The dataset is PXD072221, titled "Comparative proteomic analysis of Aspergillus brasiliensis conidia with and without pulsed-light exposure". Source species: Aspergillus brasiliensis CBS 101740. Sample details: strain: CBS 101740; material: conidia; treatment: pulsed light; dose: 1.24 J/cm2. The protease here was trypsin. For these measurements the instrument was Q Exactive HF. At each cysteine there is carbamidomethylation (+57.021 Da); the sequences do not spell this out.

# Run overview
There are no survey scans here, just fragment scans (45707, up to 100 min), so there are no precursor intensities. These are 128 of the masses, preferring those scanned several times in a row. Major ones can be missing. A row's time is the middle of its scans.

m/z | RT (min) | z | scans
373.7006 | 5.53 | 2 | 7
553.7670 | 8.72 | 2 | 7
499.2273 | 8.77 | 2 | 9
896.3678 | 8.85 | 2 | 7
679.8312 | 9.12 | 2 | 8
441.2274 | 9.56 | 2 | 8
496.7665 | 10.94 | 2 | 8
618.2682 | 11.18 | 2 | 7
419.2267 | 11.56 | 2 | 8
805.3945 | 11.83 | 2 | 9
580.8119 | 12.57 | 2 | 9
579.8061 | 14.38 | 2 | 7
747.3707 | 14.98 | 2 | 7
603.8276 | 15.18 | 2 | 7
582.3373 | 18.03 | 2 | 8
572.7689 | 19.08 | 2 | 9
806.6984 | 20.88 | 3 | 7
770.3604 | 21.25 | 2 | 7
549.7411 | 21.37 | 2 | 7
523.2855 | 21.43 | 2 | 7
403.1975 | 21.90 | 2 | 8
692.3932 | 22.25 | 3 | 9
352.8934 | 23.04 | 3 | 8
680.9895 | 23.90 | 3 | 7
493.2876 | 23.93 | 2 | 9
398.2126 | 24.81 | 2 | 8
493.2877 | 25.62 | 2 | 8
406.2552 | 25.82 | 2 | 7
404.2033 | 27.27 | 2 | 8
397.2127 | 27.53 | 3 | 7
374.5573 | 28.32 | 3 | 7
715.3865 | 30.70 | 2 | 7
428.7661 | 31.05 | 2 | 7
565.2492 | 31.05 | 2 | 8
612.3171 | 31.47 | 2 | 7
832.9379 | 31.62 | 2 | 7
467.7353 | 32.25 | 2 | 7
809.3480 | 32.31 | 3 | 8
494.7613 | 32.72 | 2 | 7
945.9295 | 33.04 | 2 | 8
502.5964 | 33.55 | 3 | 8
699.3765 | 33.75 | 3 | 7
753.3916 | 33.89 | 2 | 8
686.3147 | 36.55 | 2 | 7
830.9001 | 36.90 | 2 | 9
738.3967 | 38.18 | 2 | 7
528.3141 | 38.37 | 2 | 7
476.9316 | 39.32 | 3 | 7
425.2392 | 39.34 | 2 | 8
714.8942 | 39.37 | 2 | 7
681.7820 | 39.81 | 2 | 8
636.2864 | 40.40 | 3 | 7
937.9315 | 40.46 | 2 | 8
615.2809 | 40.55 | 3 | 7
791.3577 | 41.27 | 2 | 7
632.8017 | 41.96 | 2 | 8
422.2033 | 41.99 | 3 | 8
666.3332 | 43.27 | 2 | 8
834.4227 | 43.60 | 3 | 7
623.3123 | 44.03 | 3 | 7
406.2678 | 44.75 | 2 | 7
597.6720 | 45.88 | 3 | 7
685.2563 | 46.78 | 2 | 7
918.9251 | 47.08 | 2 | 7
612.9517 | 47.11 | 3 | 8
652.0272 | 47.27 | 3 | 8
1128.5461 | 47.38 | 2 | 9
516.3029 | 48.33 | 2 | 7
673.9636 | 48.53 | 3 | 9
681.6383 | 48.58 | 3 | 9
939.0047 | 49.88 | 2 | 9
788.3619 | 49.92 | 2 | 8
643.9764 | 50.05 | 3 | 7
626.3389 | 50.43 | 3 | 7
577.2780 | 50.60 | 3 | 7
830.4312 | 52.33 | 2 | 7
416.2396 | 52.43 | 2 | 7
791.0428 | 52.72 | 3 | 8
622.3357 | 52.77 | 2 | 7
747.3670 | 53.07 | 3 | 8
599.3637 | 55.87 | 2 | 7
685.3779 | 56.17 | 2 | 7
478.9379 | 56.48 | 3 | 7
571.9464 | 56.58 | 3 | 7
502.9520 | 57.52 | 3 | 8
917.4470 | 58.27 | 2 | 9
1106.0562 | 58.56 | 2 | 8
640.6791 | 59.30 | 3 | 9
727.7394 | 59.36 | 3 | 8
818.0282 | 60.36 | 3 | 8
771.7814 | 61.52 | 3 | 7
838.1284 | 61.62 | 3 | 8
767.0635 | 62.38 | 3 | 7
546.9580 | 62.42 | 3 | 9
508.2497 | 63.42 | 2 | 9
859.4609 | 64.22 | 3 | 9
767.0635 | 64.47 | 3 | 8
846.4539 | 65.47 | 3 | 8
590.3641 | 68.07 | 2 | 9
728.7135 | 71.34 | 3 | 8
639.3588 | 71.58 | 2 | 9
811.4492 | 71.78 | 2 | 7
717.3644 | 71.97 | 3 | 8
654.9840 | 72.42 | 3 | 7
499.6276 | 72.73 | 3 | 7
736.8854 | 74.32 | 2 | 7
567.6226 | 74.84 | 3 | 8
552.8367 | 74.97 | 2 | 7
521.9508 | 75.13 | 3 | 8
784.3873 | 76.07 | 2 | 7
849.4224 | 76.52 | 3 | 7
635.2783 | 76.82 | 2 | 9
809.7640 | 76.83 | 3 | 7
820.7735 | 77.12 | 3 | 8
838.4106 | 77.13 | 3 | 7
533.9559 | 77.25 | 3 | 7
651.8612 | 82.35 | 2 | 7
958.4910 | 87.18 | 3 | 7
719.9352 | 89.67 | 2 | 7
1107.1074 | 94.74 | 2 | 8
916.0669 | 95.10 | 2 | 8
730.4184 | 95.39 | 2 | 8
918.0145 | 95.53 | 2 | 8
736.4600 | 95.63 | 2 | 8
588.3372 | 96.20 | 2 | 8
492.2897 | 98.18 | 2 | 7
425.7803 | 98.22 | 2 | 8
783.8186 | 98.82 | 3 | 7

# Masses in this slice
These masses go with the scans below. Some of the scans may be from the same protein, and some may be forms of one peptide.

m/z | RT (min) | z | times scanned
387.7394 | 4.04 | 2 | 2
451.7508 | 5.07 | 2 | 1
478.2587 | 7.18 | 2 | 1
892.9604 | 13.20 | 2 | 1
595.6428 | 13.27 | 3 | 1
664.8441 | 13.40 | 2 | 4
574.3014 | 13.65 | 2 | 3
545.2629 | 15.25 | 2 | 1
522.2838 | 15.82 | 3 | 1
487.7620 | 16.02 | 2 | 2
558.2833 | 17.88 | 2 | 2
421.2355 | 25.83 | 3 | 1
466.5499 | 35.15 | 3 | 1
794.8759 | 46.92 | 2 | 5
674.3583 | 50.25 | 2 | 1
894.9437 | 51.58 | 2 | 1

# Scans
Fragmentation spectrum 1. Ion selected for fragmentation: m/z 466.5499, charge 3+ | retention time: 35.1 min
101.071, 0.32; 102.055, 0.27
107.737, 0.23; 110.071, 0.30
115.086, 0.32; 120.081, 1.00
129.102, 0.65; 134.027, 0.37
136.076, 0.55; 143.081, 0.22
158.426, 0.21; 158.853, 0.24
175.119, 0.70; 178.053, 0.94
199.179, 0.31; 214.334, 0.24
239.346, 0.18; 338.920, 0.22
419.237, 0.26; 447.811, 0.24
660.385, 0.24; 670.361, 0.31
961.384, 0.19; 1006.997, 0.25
Matched peaks: none made
Best candidate: unknown

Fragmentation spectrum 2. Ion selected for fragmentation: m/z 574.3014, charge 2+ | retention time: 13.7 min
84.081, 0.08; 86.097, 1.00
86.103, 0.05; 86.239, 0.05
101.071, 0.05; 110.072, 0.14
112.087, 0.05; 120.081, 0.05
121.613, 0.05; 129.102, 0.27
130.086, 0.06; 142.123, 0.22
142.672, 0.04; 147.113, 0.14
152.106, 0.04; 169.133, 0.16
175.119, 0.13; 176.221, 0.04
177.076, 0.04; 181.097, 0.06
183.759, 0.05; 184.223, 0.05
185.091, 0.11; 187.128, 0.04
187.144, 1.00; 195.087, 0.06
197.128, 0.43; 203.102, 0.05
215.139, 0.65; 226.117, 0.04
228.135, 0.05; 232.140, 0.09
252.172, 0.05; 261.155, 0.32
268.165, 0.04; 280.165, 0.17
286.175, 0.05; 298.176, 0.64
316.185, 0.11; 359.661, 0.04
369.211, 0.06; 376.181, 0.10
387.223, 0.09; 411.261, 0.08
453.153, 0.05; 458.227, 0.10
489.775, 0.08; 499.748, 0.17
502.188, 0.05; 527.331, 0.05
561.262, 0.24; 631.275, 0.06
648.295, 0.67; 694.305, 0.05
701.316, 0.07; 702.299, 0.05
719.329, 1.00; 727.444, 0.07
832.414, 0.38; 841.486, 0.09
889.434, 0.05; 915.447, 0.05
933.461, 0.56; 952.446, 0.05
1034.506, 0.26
Matched peaks: 147.113 y1; 261.155 y2; 376.181 y3; 561.262 y5; 648.295 y6; 719.329 y7; 832.414 y8; 933.461 y9; 1034.506 y10; 215.139 b2; 316.185 b3; 129.102 y1-18; 130.086 y1-17; 701.316 y7-18; 702.299 y7-17; 915.447 y9-18; 458.227 y9-18^2; 197.128 b2-18; 298.176 b3-18; 411.261 b4-18; 187.144 a2; 185.091 internal TT-18; 203.102 internal TT; 268.165 internal TLA-18; 286.175 internal TLA; 387.223 internal TTLA; 84.081 K-17 immonium; 86.097 L/I immonium; 101.071 Q immonium
Best candidate: ITTLASGQDNK (very high)
From: Dienelactone hydrolase domain-containing protein (ASPBRDRAFT_45203, A0A1L9UE08)

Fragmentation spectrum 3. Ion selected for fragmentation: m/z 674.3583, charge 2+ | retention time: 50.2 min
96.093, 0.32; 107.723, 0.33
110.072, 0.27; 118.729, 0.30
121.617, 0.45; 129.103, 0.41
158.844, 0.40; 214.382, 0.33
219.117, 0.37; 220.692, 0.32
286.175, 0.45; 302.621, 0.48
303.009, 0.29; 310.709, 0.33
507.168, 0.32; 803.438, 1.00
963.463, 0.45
Matched peaks: 803.438 y7; 963.463 y8; 286.175 b3
Best candidate: TALVCPPTIYGR (high)
From: NAD(P)-binding domain-containing protein (ASPBRDRAFT_57427, A0A1L9UB68)

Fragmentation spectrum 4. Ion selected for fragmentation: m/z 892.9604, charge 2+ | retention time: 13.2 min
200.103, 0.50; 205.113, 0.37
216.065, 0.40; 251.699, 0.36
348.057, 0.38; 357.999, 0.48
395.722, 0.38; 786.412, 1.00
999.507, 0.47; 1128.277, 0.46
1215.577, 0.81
Matched peaks: 1215.577 y11; 200.103 b2; 786.412 b7; 999.507 b9
Best candidate: AQEKISENVPEEAKGR (high)
From: Uncharacterized protein (ASPBRDRAFT_119451, A0A1L9USW0)

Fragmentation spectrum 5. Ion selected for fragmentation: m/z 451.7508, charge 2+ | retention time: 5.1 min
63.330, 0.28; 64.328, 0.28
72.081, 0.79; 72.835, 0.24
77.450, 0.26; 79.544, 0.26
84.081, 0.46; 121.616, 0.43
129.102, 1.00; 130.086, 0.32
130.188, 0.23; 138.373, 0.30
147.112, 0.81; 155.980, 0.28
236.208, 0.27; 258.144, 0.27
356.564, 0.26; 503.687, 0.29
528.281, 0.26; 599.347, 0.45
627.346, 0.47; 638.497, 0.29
Matched peaks: 147.112 y1; 528.281 b5; 627.346 b6; 129.102 y1-18; 130.086 y1-17; 258.144 y2-18; 599.347 a6; 72.081 V immonium; 84.081 K-17 immonium
Best candidate: KAQAEVEK (moderate)
From: Protein kinase domain-containing protein (ASPBRDRAFT_54221, A0A1L9UL96), if the peptide is right

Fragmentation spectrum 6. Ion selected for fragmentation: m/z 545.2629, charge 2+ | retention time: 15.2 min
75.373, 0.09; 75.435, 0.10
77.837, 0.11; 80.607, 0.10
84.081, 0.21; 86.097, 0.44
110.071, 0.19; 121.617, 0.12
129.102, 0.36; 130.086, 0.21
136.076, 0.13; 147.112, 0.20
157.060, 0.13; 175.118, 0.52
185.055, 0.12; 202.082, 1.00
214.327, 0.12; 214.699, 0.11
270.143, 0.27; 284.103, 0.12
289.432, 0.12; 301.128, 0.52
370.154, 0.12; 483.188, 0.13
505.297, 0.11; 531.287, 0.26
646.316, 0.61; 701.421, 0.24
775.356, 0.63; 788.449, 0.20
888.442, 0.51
Matched peaks: 175.118 y1; 531.287 y4; 646.316 y5; 775.356 y6; 888.442 y7; 202.082 b2; 185.055 b2-17; 86.097 L/I immonium
Best candidate: SNLEDEQVR (very high)
From: Dienelactone hydrolase domain-containing protein (ASPBRDRAFT_45203, A0A1L9UE08)

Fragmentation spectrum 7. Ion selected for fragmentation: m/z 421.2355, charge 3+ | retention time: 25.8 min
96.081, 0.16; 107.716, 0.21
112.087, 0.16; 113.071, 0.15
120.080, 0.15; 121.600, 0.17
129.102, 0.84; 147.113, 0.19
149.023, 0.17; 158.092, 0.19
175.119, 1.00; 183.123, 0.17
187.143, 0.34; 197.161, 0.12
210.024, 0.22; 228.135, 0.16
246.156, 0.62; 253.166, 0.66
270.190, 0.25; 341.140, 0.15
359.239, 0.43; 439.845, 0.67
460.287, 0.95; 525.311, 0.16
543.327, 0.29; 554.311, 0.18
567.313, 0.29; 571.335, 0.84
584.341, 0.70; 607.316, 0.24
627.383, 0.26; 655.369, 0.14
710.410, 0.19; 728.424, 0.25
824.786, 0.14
Matched peaks: 175.119 y1; 246.156 y2; 359.239 y3; 460.287 y4; 607.316 y5; 584.341 b5; 655.369 b6; 158.092 y1-17; 543.327 y5-64; 627.383 a6; 112.087 R-17 immonium
Best candidate: KLLNDAM(+15.99)TLAR (very high)
From: Uncharacterized protein (ASPBRDRAFT_119451, A0A1L9USW0)

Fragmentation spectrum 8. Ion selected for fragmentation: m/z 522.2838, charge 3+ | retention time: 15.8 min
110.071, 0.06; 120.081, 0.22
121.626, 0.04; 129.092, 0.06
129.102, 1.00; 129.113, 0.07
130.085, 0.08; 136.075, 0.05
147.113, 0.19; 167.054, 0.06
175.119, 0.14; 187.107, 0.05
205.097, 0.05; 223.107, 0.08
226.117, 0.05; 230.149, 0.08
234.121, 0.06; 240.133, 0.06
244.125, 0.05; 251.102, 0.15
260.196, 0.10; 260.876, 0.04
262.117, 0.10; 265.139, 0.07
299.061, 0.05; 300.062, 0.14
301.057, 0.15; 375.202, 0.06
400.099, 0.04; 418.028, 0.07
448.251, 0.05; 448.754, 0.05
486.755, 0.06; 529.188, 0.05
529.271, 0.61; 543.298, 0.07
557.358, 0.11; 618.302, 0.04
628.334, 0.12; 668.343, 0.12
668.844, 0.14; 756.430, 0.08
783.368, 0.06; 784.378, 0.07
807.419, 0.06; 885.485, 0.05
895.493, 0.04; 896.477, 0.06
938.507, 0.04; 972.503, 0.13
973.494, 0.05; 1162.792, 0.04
Matched peaks: 175.119 y1; 529.271 y4; 265.139 y4^2; 628.334 y5; 756.430 y6; 885.485 y7; 972.503 y8; 486.755 y8^2; 543.298 y9^2; 668.343 y11^2; 230.149 b2; 129.113 R immonium; 136.075 Y immonium; 668.844 y11^2+i
Best candidate: TKSYLSEKVPQER (very high)
From: Uncharacterized protein (ASPBRDRAFT_119451, A0A1L9USW0)

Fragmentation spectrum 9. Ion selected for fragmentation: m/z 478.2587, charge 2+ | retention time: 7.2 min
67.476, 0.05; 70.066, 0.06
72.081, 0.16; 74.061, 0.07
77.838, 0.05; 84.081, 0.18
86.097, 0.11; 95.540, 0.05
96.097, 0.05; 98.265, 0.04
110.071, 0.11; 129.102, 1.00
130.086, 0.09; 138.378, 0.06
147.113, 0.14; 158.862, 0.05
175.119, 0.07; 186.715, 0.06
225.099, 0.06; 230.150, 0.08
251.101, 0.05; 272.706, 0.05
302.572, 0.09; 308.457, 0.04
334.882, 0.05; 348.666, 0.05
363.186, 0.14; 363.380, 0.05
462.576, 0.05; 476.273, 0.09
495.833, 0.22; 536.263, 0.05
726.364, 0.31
Matched peaks: 147.113 y1; 363.186 y3; 476.273 y4; 726.364 y6; 230.150 b2; 129.102 y1-18; 130.086 y1-17; 74.061 a1; 84.081 K-17 immonium; 86.097 L/I immonium
Best candidate: TKSYLSEK (very high)
From: Uncharacterized protein (ASPBRDRAFT_119451, A0A1L9USW0)

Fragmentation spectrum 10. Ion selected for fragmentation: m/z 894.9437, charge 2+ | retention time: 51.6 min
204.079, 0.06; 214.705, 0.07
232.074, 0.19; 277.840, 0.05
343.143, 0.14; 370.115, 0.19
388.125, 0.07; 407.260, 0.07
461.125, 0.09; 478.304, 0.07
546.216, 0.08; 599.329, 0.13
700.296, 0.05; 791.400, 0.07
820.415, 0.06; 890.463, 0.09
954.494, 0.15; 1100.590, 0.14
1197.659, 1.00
Matched peaks: 791.400 y7; 890.463 y8; 1100.590 y10; 1197.659 y11; 599.329 y11^2; 232.074 b2; 461.125 b4-18; 204.079 a2; 407.260 internal PPIV
Best candidate: ACCSIPPIVAQGYQPK (high)
From: Dienelactone hydrolase domain-containing protein (ASPBRDRAFT_45203, A0A1L9UE08)

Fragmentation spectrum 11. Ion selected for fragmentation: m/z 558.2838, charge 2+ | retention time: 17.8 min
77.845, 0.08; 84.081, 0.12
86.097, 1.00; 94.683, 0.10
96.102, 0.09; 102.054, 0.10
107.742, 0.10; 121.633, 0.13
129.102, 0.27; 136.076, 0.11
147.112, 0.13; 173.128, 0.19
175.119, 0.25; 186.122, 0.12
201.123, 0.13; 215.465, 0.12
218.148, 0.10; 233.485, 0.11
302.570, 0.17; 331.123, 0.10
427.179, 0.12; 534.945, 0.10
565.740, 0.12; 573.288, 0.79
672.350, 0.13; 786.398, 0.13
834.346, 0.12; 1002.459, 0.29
Matched peaks: 147.112 y1; 218.148 y2; 573.288 y5; 672.350 y6; 786.398 y7; 1002.459 y9; 201.123 b2; 129.102 y1-18; 427.179 b4-17; 173.128 a2; 331.123 internal SEN; 84.081 K-17 immonium; 86.097 L/I immonium; 102.054 E immonium
Best candidate: ISENVPEEAK (very high)
From: Uncharacterized protein (ASPBRDRAFT_119451, A0A1L9USW0)

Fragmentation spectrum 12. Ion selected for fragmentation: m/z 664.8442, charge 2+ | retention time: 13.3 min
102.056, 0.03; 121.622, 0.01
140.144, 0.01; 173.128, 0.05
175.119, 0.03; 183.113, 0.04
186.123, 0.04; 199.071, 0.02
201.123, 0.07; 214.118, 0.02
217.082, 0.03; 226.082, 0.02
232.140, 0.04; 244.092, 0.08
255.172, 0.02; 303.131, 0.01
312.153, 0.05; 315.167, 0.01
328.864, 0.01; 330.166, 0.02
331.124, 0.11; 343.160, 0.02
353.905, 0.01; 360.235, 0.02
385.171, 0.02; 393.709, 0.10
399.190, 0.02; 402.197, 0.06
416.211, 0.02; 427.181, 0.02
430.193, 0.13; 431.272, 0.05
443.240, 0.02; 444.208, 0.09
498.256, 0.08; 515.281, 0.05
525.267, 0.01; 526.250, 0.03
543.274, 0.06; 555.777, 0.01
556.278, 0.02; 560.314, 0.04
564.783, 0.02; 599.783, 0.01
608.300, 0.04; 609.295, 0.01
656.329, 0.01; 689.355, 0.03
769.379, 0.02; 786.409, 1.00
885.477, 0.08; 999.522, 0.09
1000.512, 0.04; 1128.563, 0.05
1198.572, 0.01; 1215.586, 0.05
Relative to scan 11, the neutral mass is about 213.12 Da heavier. Recurring here: scan 11's b2. Shifted by that mass: that scan's y1 to 360.235 (y3 here), y2 to 431.272 (y4 here), y5 to 786.409 (y7 here), y6 to 885.477 (y8 here), y7 to 999.522 (y9 here).
Matched peaks: 175.119 y1; 232.140 y2; 360.235 y3; 431.272 y4; 560.314 y5; 689.355 y6; 786.409 y7; 393.709 y7^2; 885.477 y8; 443.240 y8^2; 999.522 y9; 1128.563 y10; 564.783 y10^2; 1215.586 y11; 608.300 y11^2; 201.123 b2; 330.166 b3; 444.208 b4; 543.274 b5; 769.379 b7; 555.777 y10-18^2; 556.278 y10-17^2; 1198.572 y11-17; 599.783 y11-17^2; 183.113 b2-18; 312.153 b3-18; 427.181 b4-17; 525.267 b5-18; 526.250 b5-17; 173.128 a2; 416.211 a4; 515.281 a5; 656.329 precursor-17^2; 186.123 internal KG; 199.071 internal SE-18; 214.118 internal NV; 217.082 internal SE; 226.082 internal EN-18; 244.092 internal EN; 331.124 internal SEN; 343.160 internal ENV; 430.193 internal SENV; 102.056 E immonium
Best candidate: ISENVPEEAKGR (very high)
From: Uncharacterized protein (ASPBRDRAFT_119451, A0A1L9USW0)

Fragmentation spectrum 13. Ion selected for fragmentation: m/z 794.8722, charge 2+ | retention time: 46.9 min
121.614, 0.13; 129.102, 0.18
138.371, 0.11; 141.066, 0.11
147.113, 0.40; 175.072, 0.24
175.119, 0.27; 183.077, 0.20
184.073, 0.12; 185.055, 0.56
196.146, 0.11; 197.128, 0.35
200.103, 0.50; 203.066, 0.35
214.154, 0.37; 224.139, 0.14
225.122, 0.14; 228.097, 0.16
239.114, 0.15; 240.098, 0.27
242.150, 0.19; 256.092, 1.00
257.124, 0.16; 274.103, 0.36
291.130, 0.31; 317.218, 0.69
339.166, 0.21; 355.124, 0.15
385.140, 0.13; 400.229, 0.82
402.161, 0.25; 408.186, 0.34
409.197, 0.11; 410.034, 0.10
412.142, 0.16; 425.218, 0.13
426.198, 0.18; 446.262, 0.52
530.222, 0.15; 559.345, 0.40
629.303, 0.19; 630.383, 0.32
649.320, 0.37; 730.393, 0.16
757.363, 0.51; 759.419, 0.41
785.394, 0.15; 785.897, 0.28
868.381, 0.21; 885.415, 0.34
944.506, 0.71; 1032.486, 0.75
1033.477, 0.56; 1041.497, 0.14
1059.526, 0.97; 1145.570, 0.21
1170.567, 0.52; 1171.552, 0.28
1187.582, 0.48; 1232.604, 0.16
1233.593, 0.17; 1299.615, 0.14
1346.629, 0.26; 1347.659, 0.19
Matched peaks: 147.113 y1; 317.218 y3; 446.262 y4; 559.345 y5; 630.383 y6; 759.419 y7; 944.506 y9; 1059.526 y10; 1187.582 y11; 203.066 b2; 274.103 b3; 402.161 b4; 530.222 b5; 129.102 y1-18; 1170.567 y11-17; 649.320 y12-18^2; 185.055 b2-18; 256.092 b3-18; 385.140 b4-17; 175.072 a2; 200.103 internal AQ; 257.124 internal QQ
Best candidate: DSAQQDGQEALEGLK (high)
From: Uncharacterized protein (ASPBRDRAFT_119451, A0A1L9USW0)
Probable second peptide in the scan: QLNSLFQGANDGPAR/2 at m/z 794.40, with 175.119 y1; 242.150 b2; 400.229 y4; 629.303 y6; 757.363 y8; 885.415 y9; 1032.486 y10; 1145.570 y11; 1232.604 y12

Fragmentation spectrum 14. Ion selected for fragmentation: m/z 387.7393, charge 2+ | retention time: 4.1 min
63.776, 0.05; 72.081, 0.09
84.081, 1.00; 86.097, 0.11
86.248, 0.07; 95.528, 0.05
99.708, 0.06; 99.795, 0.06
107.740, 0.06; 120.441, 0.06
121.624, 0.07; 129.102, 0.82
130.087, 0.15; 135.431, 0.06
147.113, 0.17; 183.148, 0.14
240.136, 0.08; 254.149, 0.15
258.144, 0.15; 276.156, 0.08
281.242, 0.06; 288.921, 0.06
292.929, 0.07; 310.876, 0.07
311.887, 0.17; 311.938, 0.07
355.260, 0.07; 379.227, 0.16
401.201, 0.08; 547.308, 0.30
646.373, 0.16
Matched peaks: 147.113 y1; 276.156 y2; 547.308 y5; 646.373 y6; 129.102 y1-18; 130.087 y1-17; 258.144 y2-18; 379.227 precursor-17^2; 401.201 internal ASLE; 72.081 V immonium; 84.081 K-17 immonium; 86.097 L/I immonium
Best candidate: KVASLEK (high)
From: Small ribosomal subunit protein uS10 domain-containing protein (ASPBRDRAFT_42462, A0A1L9UM08)

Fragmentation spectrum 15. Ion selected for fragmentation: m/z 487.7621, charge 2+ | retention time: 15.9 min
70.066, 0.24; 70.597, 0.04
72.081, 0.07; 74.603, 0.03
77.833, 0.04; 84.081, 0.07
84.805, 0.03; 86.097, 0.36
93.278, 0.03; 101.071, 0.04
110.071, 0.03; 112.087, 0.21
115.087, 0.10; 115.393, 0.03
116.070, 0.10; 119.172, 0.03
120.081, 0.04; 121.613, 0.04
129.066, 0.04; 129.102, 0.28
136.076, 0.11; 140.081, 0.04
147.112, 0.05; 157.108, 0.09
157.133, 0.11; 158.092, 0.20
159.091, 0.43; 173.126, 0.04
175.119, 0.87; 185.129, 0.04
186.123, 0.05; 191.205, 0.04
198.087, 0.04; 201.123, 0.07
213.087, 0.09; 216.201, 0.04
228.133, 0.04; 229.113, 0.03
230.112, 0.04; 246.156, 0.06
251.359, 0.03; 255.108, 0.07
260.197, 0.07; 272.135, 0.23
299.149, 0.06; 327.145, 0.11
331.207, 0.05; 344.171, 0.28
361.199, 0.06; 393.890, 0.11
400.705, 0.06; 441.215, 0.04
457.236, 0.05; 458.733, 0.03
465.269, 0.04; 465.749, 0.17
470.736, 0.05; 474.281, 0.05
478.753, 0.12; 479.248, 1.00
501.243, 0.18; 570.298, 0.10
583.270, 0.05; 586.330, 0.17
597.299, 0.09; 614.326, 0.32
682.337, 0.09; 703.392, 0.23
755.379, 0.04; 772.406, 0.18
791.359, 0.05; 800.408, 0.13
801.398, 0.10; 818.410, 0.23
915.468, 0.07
Matched peaks: 175.119 y1; 361.199 y2; 474.281 y3; 703.392 y5; 818.410 y6; 272.135 b2; 501.243 b4; 614.326 b5; 800.408 b6; 400.705 b6^2; 157.108 y1-18; 158.092 y1-17; 344.171 y2-17; 801.398 y6-17; 255.108 b2-17; 597.299 b5-17; 299.149 b5-17^2; 586.330 a5; 772.406 a6; 478.753 precursor-18^2; 479.248 precursor-17^2; 230.112 internal QT; 86.097 L/I immonium; 101.071 Q immonium; 112.087 R-17 immonium; 159.091 W immonium
Best candidate: RDQTIWR (very high)
From: Uncharacterized protein (ASPBRDRAFT_119451, A0A1L9USW0)

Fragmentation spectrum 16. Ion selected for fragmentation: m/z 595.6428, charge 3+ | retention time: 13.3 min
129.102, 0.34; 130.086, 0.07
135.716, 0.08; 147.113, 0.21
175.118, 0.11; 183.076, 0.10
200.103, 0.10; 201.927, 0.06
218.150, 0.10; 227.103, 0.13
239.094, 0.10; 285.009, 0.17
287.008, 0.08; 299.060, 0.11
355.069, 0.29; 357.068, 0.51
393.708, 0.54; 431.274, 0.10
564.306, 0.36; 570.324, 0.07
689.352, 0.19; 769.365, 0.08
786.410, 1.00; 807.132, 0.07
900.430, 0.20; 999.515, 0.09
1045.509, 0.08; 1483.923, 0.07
The same neutral mass as scan 4, in a different charge state and at about the same time. Recurring here: scan 4's b2, b7 and b9.
Matched peaks: 175.118 y1; 431.274 y4; 689.352 y6; 200.103 b2; 570.324 b5; 786.410 b7; 393.708 b7^2; 900.430 b8; 999.515 b9; 183.076 b2-17; 769.365 b7-17; 227.103 internal PE
Best candidate: AQEKISENVPEEAKGR (very high)
From: Uncharacterized protein (ASPBRDRAFT_119451, A0A1L9USW0)

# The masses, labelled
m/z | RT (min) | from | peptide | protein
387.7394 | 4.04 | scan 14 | KVASLEK | Small ribosomal subunit protein uS10 domain-containing protein (A0A1L9UM08)
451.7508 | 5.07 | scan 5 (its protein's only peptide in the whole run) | KAQAEVEK (uncertain) | Protein kinase domain-containing protein (A0A1L9UL96), if the peptide is right (rests on one peptide)
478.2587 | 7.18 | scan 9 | TKSYLSEK | Uncharacterized protein (A0A1L9USW0)
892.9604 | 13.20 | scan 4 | AQEKISENVPEEAKGR | Uncharacterized protein (A0A1L9USW0)
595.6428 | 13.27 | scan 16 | AQEKISENVPEEAKGR | Uncharacterized protein (A0A1L9USW0)
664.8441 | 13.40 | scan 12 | ISENVPEEAKGR | Uncharacterized protein (A0A1L9USW0)
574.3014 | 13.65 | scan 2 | ITTLASGQDNK | Dienelactone hydrolase domain-containing protein (A0A1L9UE08)
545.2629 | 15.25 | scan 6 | SNLEDEQVR | Dienelactone hydrolase domain-containing protein (A0A1L9UE08)
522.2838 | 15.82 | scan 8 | TKSYLSEKVPQER | Uncharacterized protein (A0A1L9USW0)
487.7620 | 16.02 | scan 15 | RDQTIWR | Uncharacterized protein (A0A1L9USW0)
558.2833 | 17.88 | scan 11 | ISENVPEEAK | Uncharacterized protein (A0A1L9USW0)
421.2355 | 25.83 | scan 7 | KLLNDAM(+15.99)TLAR | Uncharacterized protein (A0A1L9USW0)
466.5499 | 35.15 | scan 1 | no label | -
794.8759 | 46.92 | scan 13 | DSAQQDGQEALEGLK | Uncharacterized protein (A0A1L9USW0)
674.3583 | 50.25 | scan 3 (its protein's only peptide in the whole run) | TALVCPPTIYGR | NAD(P)-binding domain-containing protein (A0A1L9UB68) (rests on one peptide)
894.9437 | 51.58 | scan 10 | ACCSIPPIVAQGYQPK | Dienelactone hydrolase domain-containing protein (A0A1L9UE08)

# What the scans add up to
- Scans 2, 6 and 10: 3 peptides of Dienelactone hydrolase domain-containing protein (ASPBRDRAFT_45203, A0A1L9UE08). These scans cover residues 43-58, 185-195 and 261-269 of its 287 residues.
- Scans 4, 7, 8, 9, 11, 12, 13, 15 and 16: 8 peptides of Uncharacterized protein (ASPBRDRAFT_119451, A0A1L9USW0). These scans cover residues 119-133, 147-157, 250-265 and 273-292 of its 909 residues.